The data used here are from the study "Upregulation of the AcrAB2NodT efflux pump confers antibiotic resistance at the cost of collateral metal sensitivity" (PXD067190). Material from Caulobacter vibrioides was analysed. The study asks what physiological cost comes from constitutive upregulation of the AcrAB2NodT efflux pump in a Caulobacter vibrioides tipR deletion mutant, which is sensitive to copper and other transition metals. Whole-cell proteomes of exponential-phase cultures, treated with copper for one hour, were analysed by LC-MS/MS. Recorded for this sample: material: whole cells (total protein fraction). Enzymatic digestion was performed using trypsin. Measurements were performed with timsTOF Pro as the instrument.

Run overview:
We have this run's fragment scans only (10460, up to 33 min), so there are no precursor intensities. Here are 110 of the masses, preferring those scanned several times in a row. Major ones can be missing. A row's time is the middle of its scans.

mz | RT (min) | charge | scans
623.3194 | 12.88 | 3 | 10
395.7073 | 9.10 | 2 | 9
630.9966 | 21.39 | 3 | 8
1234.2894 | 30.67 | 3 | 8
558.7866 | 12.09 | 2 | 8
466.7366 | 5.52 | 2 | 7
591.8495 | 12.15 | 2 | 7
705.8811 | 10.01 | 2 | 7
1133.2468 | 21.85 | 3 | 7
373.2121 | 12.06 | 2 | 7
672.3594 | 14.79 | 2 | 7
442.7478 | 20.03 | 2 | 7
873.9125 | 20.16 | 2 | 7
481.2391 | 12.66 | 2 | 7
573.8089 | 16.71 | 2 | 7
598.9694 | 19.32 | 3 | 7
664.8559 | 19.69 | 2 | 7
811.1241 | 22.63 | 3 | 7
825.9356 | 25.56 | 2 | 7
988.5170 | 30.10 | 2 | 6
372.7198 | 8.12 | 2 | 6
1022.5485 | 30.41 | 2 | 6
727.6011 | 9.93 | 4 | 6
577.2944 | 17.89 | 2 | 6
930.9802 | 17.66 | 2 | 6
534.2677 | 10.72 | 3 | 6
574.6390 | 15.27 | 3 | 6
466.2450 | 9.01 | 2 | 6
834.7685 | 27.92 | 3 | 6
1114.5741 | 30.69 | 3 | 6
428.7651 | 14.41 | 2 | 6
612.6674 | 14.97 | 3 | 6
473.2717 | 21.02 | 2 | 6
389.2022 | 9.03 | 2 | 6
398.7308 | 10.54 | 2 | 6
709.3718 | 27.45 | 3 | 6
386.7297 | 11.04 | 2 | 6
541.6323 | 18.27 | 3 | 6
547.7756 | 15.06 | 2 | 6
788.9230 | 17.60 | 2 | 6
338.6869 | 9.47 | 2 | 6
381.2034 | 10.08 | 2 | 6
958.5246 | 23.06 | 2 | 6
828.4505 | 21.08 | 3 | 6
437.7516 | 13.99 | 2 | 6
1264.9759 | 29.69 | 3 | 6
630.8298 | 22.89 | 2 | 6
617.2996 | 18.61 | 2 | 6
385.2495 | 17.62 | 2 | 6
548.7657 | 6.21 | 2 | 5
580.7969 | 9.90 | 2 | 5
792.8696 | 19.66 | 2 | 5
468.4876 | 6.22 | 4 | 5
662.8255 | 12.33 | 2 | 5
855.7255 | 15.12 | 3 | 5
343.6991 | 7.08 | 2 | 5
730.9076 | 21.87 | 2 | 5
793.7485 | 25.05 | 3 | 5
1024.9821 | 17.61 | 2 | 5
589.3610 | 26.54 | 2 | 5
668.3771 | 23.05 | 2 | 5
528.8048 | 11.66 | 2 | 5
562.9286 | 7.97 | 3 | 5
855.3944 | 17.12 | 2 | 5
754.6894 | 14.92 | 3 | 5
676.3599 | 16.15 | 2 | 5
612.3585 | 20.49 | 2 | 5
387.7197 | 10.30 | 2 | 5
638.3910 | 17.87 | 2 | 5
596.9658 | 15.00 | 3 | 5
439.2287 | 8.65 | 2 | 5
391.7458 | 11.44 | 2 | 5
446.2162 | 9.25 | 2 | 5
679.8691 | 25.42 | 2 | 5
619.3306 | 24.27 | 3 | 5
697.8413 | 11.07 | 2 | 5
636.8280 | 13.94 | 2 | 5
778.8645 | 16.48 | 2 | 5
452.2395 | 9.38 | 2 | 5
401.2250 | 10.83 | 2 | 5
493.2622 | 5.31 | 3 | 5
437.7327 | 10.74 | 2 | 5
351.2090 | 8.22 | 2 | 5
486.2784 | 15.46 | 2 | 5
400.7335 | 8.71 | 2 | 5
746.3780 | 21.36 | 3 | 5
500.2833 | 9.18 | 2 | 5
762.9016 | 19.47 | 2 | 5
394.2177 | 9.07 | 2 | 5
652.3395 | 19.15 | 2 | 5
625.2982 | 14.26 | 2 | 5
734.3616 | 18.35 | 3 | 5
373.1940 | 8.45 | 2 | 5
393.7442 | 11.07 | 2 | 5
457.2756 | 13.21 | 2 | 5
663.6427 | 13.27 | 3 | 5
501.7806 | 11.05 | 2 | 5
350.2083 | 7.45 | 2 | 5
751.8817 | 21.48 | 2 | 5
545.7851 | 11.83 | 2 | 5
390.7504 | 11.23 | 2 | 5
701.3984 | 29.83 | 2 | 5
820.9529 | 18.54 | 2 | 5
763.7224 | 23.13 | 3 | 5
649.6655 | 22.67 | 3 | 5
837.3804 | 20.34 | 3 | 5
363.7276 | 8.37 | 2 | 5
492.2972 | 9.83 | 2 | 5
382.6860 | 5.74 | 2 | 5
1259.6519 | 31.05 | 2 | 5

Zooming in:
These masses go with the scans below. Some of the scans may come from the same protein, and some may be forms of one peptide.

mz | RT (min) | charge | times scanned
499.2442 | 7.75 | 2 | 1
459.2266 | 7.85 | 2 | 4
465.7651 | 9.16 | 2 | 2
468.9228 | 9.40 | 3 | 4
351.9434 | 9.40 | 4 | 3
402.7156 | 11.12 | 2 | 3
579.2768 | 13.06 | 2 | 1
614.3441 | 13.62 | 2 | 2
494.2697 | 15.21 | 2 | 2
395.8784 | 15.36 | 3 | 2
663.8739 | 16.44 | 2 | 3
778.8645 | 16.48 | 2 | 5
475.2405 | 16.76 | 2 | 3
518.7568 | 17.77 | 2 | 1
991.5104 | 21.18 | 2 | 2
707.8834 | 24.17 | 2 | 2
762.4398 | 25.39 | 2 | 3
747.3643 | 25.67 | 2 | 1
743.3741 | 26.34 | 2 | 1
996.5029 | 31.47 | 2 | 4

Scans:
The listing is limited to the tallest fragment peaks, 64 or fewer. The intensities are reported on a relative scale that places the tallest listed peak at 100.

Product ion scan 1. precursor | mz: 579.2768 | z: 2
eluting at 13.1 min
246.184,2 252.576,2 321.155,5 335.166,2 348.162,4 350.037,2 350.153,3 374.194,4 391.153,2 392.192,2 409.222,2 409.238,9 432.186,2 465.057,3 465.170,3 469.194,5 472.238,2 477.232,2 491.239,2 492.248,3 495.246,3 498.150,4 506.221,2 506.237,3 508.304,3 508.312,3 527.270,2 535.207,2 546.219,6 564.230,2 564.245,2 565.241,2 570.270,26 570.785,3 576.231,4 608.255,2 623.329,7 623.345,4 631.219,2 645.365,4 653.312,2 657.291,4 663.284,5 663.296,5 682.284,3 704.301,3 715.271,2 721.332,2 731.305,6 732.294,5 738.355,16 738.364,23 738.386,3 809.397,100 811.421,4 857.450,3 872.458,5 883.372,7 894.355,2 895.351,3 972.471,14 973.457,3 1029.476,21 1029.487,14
Annotation: {"y2": 246.184, "y3": 409.238, "y4": 508.312, "y5": 623.345, "y6": 738.364, "y7": 809.397, "y8": 972.471, "y9": 1029.487, "b6": 535.207, "y6-NH3": 721.332, "y9-H2O(2+)": 506.237, "b8-H2O": 731.305, "b9-H2O": 894.355, "precursor-H2O(2+)": 570.270, "int(DVYV)": 477.232}
Peptide call: GAGYADDVYVK
Confidence in the match: confident, 99%
Competing matches: none close

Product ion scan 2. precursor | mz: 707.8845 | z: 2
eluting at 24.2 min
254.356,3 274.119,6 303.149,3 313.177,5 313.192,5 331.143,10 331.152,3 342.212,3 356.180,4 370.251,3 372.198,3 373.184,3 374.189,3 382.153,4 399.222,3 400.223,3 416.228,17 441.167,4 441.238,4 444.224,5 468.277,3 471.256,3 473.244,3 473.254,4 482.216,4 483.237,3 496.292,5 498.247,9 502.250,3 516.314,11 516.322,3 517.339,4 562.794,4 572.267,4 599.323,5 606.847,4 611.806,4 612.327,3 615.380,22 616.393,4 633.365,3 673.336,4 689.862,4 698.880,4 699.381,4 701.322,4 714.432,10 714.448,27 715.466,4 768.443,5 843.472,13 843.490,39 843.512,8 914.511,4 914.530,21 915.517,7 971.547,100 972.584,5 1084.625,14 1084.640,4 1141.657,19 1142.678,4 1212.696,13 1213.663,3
Annotation: {"y4": 516.314, "y5": 615.380, "y6": 714.448, "y7": 843.490, "y8": 914.530, "y9": 971.547, "y10": 1084.640, "y11": 1141.657, "y12": 1212.696, "y12(2+)": 606.847, "b3": 274.119, "b4": 331.143, "b5": 444.224, "b8": 701.322, "y3-NH3": 400.223, "y13-H2O(2+)": 633.365, "b6-H2O": 483.237, "a4": 303.149, "a5": 416.228, "precursor-H2O(2+)": 698.880, "precursor-NH3(2+)": 699.381, "int(AEVV)": 399.222}
Peptide call: MAAGLGAEVVVLER
Confidence in the match: confident, 99%
Competing matches: none close

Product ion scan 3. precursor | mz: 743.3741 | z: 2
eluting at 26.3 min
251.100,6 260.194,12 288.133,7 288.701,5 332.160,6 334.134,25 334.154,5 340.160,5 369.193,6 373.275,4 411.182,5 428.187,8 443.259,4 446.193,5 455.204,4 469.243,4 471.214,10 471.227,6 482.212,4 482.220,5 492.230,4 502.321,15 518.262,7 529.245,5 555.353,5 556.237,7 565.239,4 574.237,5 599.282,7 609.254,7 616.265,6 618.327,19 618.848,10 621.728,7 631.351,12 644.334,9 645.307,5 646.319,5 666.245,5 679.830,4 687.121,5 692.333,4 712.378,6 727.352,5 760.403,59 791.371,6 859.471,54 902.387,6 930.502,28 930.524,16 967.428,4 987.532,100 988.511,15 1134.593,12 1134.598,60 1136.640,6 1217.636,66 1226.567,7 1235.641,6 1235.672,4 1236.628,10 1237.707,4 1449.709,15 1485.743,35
Annotation: {"y2": 260.194, "y3": 373.275, "y4": 502.321, "y6": 760.403, "y7": 859.471, "y8": 930.502, "y9": 987.532, "y10": 1134.598, "y11": 1235.641, "y11(2+)": 618.327, "b2": 251.100, "b5": 556.237, "b11": 1226.567, "y11-H2O": 1217.636, "b3-H2O": 334.134, "b6-H2O": 609.254, "precursor": 1485.743}
Peptide call: YSTFGAVEEEILK
Confidence in the match: confident, 99%
Competing matches: none close

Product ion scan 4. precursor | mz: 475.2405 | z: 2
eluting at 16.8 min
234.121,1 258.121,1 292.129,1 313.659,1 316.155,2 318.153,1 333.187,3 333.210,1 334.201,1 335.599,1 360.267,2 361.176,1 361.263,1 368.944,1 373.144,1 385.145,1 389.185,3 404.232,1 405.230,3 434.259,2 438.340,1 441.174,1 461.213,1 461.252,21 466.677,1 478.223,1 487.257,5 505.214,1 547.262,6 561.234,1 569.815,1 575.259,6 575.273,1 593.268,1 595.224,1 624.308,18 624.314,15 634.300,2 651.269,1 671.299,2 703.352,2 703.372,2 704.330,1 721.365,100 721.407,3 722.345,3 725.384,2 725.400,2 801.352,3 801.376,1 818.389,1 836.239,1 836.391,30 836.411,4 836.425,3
Annotation: {"y2": 333.187, "y3": 404.232, "y4": 461.252, "y5": 624.314, "y6": 721.365, "y7": 836.391, "y6-NH3": 704.330, "y7-H2O": 818.389, "int(YGA)": 292.129, "int(PYGA)": 389.185, "int(PYGAW)": 575.259}
Peptide call: IDPYGAWK
Confidence in the match: confident, 99%
Competing matches: none close

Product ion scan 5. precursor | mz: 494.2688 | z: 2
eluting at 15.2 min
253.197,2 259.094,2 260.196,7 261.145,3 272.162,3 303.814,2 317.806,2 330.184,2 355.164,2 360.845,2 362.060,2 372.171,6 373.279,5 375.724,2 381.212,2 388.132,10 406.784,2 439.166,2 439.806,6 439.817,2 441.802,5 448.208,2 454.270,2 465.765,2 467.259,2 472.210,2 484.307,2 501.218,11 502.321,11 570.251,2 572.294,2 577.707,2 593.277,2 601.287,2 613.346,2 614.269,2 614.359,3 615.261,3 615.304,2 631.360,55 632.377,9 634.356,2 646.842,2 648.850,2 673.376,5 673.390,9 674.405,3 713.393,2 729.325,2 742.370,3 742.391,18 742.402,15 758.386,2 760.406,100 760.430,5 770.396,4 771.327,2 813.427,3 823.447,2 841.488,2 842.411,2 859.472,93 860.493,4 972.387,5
Compared with scan 3, the neutral mass is about 498.21 Da lighter. Shared peaks include that scan's y2, y3, y4, y6 and y7.
Annotation: {"y2": 260.196, "y3": 373.279, "y4": 502.321, "y5": 631.360, "y6": 760.406, "y7": 859.472, "y8(2+)": 465.765, "b6": 615.261, "y4-H2O": 484.307, "y5-H2O": 613.346, "y6-H2O": 742.402, "int(EE)": 259.094, "int(EEE)": 388.132, "int(EEEI)": 501.218}
Peptide call: GAVEEEILK
Confidence in the match: confident, 99%
Competing matches: none close

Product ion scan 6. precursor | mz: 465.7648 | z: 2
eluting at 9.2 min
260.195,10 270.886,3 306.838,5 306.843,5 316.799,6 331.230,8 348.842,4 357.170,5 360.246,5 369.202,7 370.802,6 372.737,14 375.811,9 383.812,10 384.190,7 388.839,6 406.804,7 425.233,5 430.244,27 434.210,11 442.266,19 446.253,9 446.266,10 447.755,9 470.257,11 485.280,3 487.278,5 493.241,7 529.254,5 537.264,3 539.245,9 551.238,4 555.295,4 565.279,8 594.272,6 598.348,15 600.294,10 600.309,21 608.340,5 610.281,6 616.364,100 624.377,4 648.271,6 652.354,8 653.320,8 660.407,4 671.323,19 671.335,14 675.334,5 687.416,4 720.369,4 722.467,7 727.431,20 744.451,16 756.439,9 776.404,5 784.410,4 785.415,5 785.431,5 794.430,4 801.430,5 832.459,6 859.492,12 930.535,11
Annotation: {"y2": 260.195, "y3": 331.230, "y4": 446.266, "y6": 616.364, "y7": 744.451, "y7(2+)": 372.737, "y8": 859.492, "y8(2+)": 430.244, "b5": 485.280, "b6": 600.294, "b7": 671.335, "b8": 784.410, "y6-H2O": 598.348, "y7-NH3": 727.431, "b7-H2O": 653.320}
Peptide call: ADKGLDALK
Confidence in the match: confident, 99%
Competing matches: none close

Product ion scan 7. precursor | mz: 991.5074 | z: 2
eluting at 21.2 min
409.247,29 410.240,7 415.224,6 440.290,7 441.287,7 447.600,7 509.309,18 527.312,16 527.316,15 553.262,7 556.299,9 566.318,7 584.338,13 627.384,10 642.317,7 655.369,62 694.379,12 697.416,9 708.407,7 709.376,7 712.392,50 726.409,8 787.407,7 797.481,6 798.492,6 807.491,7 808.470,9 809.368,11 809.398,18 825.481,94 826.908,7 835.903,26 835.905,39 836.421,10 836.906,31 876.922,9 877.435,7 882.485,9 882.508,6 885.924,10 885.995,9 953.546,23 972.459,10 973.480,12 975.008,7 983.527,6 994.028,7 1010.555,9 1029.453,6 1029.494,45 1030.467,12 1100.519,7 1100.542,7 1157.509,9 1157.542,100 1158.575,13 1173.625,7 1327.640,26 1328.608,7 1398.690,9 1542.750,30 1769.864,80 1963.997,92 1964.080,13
Relative to scan 1, the neutral mass is about 824.46 Da heavier. Shared peaks include scan 1's y3, y7, y8 and y9.
Annotation: {"y3": 409.247, "y7": 809.398, "y8": 972.459, "y9": 1029.494, "y10": 1100.519, "y11": 1157.542, "y13": 1327.640, "y14": 1398.690, "y16": 1542.750, "y17(2+)": 835.905, "y18": 1769.864, "b4": 440.290, "b5": 527.316, "b6": 584.338, "b7": 655.369, "b8": 712.392, "b9": 825.481, "b10": 882.508, "b11": 953.546, "b12": 1010.555, "b13": 1173.625, "y17-H2O(2+)": 826.908, "y18-NH3(2+)": 876.922, "b5-H2O": 509.309, "b6-H2O": 566.318, "b8-H2O": 694.379, "b9-NH3": 808.470, "a7": 627.384, "a9": 797.481}
Peptide call: VIVQSGAGLGAGYADDVYVK
Confidence in the match: confident, 99%
Competing matches: none close

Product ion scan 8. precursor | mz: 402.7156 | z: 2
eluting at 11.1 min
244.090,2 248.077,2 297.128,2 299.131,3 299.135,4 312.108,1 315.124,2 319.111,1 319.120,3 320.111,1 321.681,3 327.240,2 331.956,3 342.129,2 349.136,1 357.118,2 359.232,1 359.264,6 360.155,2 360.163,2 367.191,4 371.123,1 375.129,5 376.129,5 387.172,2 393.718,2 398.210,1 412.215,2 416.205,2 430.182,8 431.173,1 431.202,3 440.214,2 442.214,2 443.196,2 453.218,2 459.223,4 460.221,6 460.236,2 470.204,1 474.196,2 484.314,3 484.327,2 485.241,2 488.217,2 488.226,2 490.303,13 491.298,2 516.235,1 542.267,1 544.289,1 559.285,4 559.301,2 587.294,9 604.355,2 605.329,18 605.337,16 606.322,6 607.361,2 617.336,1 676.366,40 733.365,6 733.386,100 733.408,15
Annotation: {"y3": 359.264, "y4": 490.303, "y5": 605.329, "y6": 676.366, "y7": 733.386, "b4": 315.124, "int(GAD)": 244.090, "int(DMI)": 360.155, "int(GADM)": 375.129, "int(DMIV)": 459.223}
Peptide call: AGADMIVK
Confidence in the match: confident, 99%
Competing matches: none close

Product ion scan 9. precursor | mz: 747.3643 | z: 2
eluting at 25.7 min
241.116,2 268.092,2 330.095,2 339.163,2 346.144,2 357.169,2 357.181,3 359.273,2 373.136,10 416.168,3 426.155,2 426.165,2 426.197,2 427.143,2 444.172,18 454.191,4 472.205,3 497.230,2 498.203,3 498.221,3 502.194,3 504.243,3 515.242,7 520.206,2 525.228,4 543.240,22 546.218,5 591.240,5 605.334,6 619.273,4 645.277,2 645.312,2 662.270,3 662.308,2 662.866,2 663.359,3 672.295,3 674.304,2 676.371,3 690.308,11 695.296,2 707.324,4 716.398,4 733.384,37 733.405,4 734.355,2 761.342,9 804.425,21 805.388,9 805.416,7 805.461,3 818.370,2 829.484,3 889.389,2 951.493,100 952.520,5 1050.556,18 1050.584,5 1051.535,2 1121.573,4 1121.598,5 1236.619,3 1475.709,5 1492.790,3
Relative to scan 8, the neutral mass is about 689.30 Da heavier. Shared peaks include scan 8's y5, y6 and y7.
Annotation: {"y5": 605.334, "y6": 676.371, "y7": 733.384, "y8": 804.425, "y9": 951.493, "y10": 1050.556, "y11": 1121.598, "y12": 1236.619, "b4": 373.136, "b5": 444.172, "b6": 543.240, "b7": 690.308, "b8": 761.342, "b9": 818.370, "b10": 889.389, "b5-H2O": 426.165, "b6-H2O": 525.228, "b7-H2O": 672.295, "a6": 515.242, "a7": 662.308}
Peptide call: ADADAVFAGADMIVK
Confidence in the match: confident, 99%
Competing matches: none close

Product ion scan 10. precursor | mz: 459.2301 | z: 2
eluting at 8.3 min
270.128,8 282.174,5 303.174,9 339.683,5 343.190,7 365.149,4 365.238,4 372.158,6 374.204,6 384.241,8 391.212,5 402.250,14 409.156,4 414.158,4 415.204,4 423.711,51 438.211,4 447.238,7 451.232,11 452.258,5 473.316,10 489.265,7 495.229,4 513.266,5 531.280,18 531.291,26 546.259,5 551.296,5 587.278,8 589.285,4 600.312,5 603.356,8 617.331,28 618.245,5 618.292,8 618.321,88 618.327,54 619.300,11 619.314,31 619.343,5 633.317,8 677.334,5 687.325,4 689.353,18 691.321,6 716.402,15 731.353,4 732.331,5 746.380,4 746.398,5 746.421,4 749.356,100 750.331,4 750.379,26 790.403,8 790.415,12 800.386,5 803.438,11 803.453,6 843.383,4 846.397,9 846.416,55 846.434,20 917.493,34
Annotation: {"y3": 303.174, "y4": 402.250, "y5": 531.291, "y6": 618.321, "y7": 749.356, "y8": 846.416, "y8(2+)": 423.711, "y6-H2O": 600.312, "y7-H2O": 731.353, "y7-NH3": 732.331, "y8-NH3(2+)": 415.204}
Peptide call: APMSEVAGR
Confidence in the match: confident, 99%
Competing matches: none close

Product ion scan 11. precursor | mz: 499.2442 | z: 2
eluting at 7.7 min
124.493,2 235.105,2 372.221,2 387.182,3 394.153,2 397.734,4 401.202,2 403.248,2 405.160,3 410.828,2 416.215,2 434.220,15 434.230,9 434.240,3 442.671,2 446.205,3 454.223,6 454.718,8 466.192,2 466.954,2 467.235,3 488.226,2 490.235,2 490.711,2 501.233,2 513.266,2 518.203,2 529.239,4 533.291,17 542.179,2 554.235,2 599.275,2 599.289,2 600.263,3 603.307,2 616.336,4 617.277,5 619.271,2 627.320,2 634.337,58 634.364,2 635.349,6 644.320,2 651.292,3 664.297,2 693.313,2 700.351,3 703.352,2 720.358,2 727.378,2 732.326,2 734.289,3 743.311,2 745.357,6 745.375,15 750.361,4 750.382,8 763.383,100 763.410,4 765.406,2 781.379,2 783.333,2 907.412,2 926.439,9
Annotation: {"y4": 434.220, "y5": 533.291, "y6": 634.337, "y7": 763.383, "y8": 926.439, "b2": 235.105, "y4-H2O": 416.215, "y6-H2O": 616.336, "y7-H2O": 745.375, "y8-H2O(2+)": 454.718, "precursor-H2O(2+)": 490.235, "int(VTDA)": 387.182}
Peptide call: AYETVTDAK
Confidence in the match: confident, 99%
Competing matches: none close

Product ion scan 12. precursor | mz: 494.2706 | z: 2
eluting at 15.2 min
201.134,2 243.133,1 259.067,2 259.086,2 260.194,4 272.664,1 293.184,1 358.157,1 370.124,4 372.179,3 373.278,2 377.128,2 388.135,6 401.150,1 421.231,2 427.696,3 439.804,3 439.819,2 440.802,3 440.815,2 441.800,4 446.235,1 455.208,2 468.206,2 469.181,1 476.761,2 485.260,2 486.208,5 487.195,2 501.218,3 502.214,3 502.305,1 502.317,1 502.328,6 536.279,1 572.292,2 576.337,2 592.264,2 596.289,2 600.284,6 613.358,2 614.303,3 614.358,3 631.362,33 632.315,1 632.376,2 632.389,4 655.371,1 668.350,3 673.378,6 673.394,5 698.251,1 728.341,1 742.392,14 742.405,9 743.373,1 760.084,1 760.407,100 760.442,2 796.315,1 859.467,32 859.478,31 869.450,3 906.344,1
Same precursor as scan 5 and at about the same time. Shared peaks include that scan's y2, y3, y4, y5, y6 and y7.
Annotation: {"y2": 260.194, "y3": 373.278, "y4": 502.328, "y5": 631.362, "y6": 760.407, "y7": 859.478, "b5": 486.208, "b7": 728.341, "y5-H2O": 613.358, "y6-H2O": 742.392, "y6-NH3": 743.373, "y7-H2O(2+)": 421.231, "b5-H2O": 468.206, "precursor-H2O(2+)": 485.260, "int(EI)": 243.133, "int(VEE)": 358.157, "int(EEE-H2O)": 370.124, "int(EEE)": 388.135, "int(EEEI)": 501.218}
Peptide call: GAVEEEILK
Confidence in the match: confident, 99%
Competing matches: none close

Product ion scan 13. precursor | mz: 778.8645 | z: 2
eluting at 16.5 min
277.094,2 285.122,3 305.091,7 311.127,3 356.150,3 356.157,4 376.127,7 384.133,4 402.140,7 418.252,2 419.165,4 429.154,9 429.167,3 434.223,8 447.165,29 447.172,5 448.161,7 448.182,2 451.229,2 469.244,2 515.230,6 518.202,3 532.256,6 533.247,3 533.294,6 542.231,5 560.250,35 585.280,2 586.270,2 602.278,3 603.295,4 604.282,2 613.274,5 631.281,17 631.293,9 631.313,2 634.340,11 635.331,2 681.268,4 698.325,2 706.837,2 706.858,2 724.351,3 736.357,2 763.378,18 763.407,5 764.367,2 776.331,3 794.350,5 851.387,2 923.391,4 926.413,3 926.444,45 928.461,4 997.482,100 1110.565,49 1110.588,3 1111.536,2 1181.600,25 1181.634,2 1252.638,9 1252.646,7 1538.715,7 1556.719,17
Compared with scan 11, this peptide measures about 559.24 Da heavier. Shared peaks include scan 11's y4, y5, y6, y7 and y8. Shifted by that mass: scan 11's b2 to 794.350 (b8 here).
Annotation: {"y4": 434.223, "y5": 533.294, "y6": 634.340, "y7": 763.378, "y8": 926.444, "y9": 997.482, "y10": 1110.565, "y11": 1181.600, "y12": 1252.638, "y13(2+)": 706.837, "b3": 305.091, "b4": 376.127, "b5": 447.165, "b6": 560.250, "b7": 631.281, "b8": 794.350, "b9": 923.391, "y13-NH3(2+)": 698.325, "b5-H2O": 429.154, "b7-H2O": 613.274, "b8-H2O": 776.331, "a3": 277.094, "a6": 532.256, "precursor": 1556.719}
Peptide call: SGC[+57.0215]AAIAYETVTDAK
Confidence in the match: confident, 99%
Competing matches: none close

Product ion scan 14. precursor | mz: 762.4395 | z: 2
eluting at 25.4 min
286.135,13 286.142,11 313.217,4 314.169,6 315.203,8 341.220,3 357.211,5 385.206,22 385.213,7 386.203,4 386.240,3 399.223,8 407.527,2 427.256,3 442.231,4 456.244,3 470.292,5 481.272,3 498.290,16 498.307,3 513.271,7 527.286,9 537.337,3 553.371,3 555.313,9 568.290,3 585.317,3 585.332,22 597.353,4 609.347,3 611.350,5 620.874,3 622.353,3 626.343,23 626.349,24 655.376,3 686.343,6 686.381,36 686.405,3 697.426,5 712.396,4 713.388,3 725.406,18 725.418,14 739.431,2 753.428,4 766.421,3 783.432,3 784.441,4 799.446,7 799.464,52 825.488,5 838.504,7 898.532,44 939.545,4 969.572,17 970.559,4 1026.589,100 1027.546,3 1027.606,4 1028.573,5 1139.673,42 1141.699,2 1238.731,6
Annotation: {"y3": 315.203, "y4": 386.240, "y7": 585.332, "y8": 686.381, "y9": 799.464, "y10": 898.532, "y11": 969.572, "y12": 1026.589, "y13": 1139.673, "y14": 1238.731, "b3": 286.142, "b4": 385.206, "b5": 498.290, "b6": 555.313, "b7": 626.349, "b8": 725.418, "b9": 838.504, "b10": 939.545, "a4": 357.211, "a5": 470.292, "a8": 697.426, "precursor-H2O(2+)": 753.428, "int(DVV)": 314.169, "int(VIGA)": 341.220, "int(DVVI)": 427.256}
Peptide call: ADVVIGAVLTAGAAAPK
Confidence in the match: confident, 99%
Competing matches: none close

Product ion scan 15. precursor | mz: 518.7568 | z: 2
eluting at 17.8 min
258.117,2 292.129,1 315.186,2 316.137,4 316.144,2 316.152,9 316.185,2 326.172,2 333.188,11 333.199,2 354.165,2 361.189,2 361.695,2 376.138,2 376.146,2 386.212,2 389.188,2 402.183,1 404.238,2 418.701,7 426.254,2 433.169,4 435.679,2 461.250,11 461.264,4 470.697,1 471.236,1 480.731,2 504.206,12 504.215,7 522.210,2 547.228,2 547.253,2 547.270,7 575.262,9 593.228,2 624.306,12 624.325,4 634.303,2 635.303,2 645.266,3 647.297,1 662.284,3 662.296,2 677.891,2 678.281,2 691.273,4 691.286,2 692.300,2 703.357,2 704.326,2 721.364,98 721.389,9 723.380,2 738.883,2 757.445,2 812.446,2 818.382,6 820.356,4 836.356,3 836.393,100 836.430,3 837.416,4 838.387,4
Against scan 4, the neutral mass is about 87.03 Da heavier. The peaks in common include scan 4's y2, y4, y5, y6 and y7.
Annotation: {"y2": 333.188, "y4": 461.250, "y5": 624.306, "y6": 721.364, "y6(2+)": 361.189, "y7": 836.393, "y7(2+)": 418.701, "b3": 316.152, "b7": 704.326, "y7-H2O": 818.382, "int(YGA)": 292.129, "int(IDP)": 326.172, "int(DPYG)": 433.169, "int(PYGAW)": 575.262}
Peptide call: SIDPYGAWK
Confidence in the match: confident, 99%
Competing matches: none close

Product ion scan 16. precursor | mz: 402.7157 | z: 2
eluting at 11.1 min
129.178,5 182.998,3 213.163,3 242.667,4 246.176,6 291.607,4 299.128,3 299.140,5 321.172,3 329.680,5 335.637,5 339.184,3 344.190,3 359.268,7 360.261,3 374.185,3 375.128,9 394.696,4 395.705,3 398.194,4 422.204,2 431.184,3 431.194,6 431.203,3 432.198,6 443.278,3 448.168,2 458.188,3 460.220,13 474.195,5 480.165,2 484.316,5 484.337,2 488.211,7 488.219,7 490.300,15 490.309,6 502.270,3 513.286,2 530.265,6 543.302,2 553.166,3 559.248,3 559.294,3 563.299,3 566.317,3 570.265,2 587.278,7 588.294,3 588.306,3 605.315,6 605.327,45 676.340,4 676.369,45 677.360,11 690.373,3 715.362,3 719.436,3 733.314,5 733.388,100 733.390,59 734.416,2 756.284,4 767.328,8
Same precursor as scan 8 and at about the same time. Shared peaks include that scan's y3, y4, y5, y6 and y7.
Annotation: {"y3": 359.268, "y4": 490.309, "y5": 605.327, "y6": 676.369, "y7": 733.390, "b6": 559.248, "y5-NH3": 588.306, "y6-H2O(2+)": 329.680, "int(ADMI)": 431.194}
Peptide call: AGADMIVK
Confidence in the match: confident, 99%
Competing matches: none close

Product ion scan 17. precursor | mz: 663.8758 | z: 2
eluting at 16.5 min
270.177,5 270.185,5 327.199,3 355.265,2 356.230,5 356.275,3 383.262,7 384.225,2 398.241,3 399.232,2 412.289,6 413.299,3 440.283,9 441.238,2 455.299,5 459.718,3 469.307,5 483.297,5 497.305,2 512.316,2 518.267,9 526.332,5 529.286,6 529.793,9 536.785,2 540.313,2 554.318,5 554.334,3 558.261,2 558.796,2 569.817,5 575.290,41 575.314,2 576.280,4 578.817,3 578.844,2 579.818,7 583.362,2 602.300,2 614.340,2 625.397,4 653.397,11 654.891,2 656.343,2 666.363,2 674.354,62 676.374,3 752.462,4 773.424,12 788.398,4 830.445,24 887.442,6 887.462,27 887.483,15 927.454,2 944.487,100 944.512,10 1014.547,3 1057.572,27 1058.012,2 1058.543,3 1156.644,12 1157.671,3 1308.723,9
Annotation: {"y5": 518.267, "y6": 575.290, "y7": 674.354, "y8": 773.424, "y9": 830.445, "y10": 887.462, "y11": 944.487, "y12": 1057.572, "y12(2+)": 529.286, "y13": 1156.644, "y13(2+)": 578.817, "y14(2+)": 614.340, "b3": 270.185, "b4": 383.262, "b5": 440.283, "b6": 497.305, "b7": 554.334, "b8": 653.397, "b9": 752.462, "y6-NH3": 558.261, "y7-H2O": 656.343, "y11-NH3": 927.454, "y13-H2O(2+)": 569.817, "a5": 412.289, "a7": 526.332, "a8": 625.397, "int(VLGG)": 327.199}
Peptide call: VAVLGGGVVGSNAAR
Confidence in the match: confident, 99%
Competing matches: none close

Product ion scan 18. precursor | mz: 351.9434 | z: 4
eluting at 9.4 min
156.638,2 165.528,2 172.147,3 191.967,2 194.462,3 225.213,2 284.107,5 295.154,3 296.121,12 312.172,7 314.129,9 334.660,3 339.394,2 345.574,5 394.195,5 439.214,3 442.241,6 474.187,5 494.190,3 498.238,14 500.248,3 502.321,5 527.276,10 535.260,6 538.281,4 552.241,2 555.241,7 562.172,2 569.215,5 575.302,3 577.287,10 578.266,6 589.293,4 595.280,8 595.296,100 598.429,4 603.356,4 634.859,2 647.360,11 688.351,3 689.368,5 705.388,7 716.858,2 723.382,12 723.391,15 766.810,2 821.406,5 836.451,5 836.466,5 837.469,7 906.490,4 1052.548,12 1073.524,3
Annotation: {"y4": 498.238, "y5": 595.296, "y6": 723.391, "y7": 836.466, "y9": 1052.548, "y10(2+)": 575.302, "y2-NH3": 295.154, "y5-H2O": 577.287, "y5-NH3": 578.266, "y6-H2O": 705.388}
Peptide call: VGVPSEIKPGEHR
Confidence in the match: confident, 99%
Competing matches: none close

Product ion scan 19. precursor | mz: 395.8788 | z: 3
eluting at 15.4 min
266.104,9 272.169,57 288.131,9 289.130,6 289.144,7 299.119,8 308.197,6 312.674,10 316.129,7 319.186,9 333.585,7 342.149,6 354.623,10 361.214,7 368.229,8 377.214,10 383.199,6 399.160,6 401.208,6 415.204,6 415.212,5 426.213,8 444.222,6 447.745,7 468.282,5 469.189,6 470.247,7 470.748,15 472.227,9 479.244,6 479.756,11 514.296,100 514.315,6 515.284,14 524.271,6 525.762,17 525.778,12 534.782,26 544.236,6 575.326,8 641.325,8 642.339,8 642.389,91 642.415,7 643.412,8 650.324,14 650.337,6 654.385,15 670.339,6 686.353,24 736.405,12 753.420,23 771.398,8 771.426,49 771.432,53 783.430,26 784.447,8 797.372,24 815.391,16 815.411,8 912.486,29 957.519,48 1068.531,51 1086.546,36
Annotation: {"y2": 272.169, "y3": 401.208, "y4": 514.296, "y5": 642.389, "y6": 771.432, "y7": 957.519, "y8": 1086.546, "b3": 415.204, "b4": 544.236, "y3-H2O": 383.199, "y6-H2O": 753.420, "y6-H2O(2+)": 377.214, "y7-H2O(2+)": 470.247, "y7-NH3(2+)": 470.748, "y8-H2O": 1068.531, "y8-H2O(2+)": 534.782, "int(EW-CO)": 288.131, "int(EW)": 316.129, "int(WEK-H2O)": 426.213, "int(WEK)": 444.222, "int(KLEP)": 468.282}
Peptide call: VEWEKLEPR
Confidence in the match: confident, 99%
Competing matches: none close

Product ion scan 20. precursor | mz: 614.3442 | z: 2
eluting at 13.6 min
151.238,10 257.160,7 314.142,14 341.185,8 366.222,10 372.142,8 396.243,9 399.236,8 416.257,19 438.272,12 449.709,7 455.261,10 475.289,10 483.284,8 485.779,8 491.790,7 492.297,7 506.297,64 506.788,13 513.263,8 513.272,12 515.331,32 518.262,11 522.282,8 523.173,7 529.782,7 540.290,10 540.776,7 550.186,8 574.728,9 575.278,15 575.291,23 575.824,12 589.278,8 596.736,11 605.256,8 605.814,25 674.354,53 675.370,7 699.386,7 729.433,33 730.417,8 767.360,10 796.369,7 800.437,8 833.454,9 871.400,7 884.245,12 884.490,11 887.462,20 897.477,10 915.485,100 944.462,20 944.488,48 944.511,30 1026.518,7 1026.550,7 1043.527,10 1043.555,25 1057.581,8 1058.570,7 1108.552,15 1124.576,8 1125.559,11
Against scan 17, the neutral mass is about 99.06 Da lighter. The peaks in common include that scan's y5, y6, y7, y10, y11 and y12. Moved by the same mass: scan 17's b7 to 455.261 (b6 here).
Annotation: {"y5": 518.262, "y6": 575.291, "y7": 674.354, "y10": 887.462, "y11": 944.488, "y12": 1057.581, "b6": 455.261}
Peptide call: AVLGGGVVGSNAAR
Confidence in the match: confident, 99%
Competing matches: none close

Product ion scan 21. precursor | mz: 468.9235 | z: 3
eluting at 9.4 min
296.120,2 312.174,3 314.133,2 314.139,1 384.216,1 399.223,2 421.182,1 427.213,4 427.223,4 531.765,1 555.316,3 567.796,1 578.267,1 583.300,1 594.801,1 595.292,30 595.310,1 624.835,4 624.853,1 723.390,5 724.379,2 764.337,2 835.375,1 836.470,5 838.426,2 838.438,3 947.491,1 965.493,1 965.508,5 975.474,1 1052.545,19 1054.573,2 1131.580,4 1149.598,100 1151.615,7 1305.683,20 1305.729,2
The same neutral mass as scan 18, at another charge and at about the same time. The peaks in common include scan 18's y5, y6, y7 and y9.
Annotation: {"y2": 312.174, "y5": 595.292, "y6": 723.390, "y7": 836.470, "y8": 965.508, "y9": 1052.545, "y10": 1149.598, "y11(2+)": 624.835, "y12": 1305.683, "y5-NH3": 578.267, "y8-H2O": 947.491, "y10-H2O": 1131.580, "int(PSE-H2O)": 296.120, "int(PSE)": 314.133, "int(PGEH)": 421.182, "int(PSEI)": 427.213}
Peptide call: VGVPSEIKPGEHR
Confidence in the match: confident, 99%
Competing matches: none close

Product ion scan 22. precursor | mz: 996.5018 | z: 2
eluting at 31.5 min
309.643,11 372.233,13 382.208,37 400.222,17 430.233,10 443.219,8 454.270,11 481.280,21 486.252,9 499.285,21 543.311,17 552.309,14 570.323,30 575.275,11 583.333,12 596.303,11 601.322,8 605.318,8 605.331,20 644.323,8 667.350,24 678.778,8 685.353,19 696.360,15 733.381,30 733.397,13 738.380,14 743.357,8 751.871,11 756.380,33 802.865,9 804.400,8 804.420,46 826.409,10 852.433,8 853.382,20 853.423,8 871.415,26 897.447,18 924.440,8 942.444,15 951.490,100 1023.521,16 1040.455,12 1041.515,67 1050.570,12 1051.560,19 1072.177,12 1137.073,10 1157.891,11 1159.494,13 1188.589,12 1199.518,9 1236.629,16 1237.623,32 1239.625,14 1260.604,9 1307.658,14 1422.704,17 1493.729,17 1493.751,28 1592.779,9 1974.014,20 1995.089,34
Compared with scan 9, the neutral mass is about 498.28 Da heavier. The peaks in common include that scan's y5, y7, y8, y9, y10 and y12. Shifted by that mass: scan 9's b4 to 871.415 (b10 here), b5 to 942.444 (b11 here), b6 to 1041.515 (b12 here), b7 to 1188.589 (b13 here).
Annotation: {"y5": 605.331, "y7": 733.397, "y8": 804.420, "y9": 951.490, "y10": 1050.570, "y12": 1236.629, "y13": 1307.658, "y14": 1422.704, "y15": 1493.729, "y16": 1592.779, "b5": 400.222, "b6": 499.285, "b7": 570.323, "b8": 685.353, "b9": 756.380, "b10": 871.415, "b11": 942.444, "b12": 1041.515, "b13": 1188.589, "b5-H2O": 382.208, "b6-H2O": 481.280, "b7-H2O": 552.309, "b8-H2O": 667.350, "b9-H2O": 738.380, "b11-H2O": 924.440, "b12-H2O": 1023.521}
Peptide call: AGASIVADADAVFAGADMIVK
Confidence in the match: confident, 99%
Competing matches: none close

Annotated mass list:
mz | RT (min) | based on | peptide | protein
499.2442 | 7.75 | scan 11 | AYETVTDAK | Alanine dehydrogenase (Q9A2I7)
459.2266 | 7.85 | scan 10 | APMSEVAGR | Alanine dehydrogenase (Q9A2I7)
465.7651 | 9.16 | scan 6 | ADKGLDALK | Alanine dehydrogenase (Q9A2I7)
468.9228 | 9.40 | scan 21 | VGVPSEIKPGEHR | Alanine dehydrogenase (Q9A2I7)
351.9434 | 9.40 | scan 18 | VGVPSEIKPGEHR | Alanine dehydrogenase (Q9A2I7)
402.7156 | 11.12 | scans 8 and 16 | AGADMIVK | Alanine dehydrogenase (Q9A2I7)
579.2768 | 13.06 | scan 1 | GAGYADDVYVK | Alanine dehydrogenase (Q9A2I7)
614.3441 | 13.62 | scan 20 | AVLGGGVVGSNAAR | Alanine dehydrogenase (Q9A2I7)
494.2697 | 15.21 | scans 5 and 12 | GAVEEEILK | Alanine dehydrogenase (Q9A2I7)
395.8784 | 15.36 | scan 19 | VEWEKLEPR | Alanine dehydrogenase (Q9A2I7)
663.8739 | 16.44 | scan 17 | VAVLGGGVVGSNAAR | Alanine dehydrogenase (Q9A2I7)
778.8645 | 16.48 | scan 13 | SGC[+57.0215]AAIAYETVTDAK | Alanine dehydrogenase (Q9A2I7)
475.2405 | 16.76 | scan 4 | IDPYGAWK | Alanine dehydrogenase (Q9A2I7)
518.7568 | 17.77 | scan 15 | SIDPYGAWK | Alanine dehydrogenase (Q9A2I7)
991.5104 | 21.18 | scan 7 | VIVQSGAGLGAGYADDVYVK | Alanine dehydrogenase (Q9A2I7)
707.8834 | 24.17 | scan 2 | MAAGLGAEVVVLER | Alanine dehydrogenase (Q9A2I7)
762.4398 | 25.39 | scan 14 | ADVVIGAVLTAGAAAPK | Alanine dehydrogenase (Q9A2I7)
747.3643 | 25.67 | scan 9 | ADADAVFAGADMIVK | Alanine dehydrogenase (Q9A2I7)
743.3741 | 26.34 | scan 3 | YSTFGAVEEEILK | Alanine dehydrogenase (Q9A2I7)
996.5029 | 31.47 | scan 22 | AGASIVADADAVFAGADMIVK | Alanine dehydrogenase (Q9A2I7)

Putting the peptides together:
- Scans 1, 2, 3, 4, 5, 6, 7, 8, 9, 10, 11, 12, 13, 14, 15, 16, 17, 18, 19, 20, 21 and 22: 19 peptides of Alanine dehydrogenase (CC_3574, Q9A2I7). These scans cover residues 3-15, 33-73, 80-88, 110-124, 131-139, 171-199, 219-248, 325-333 and 362-370 of its 370 residues.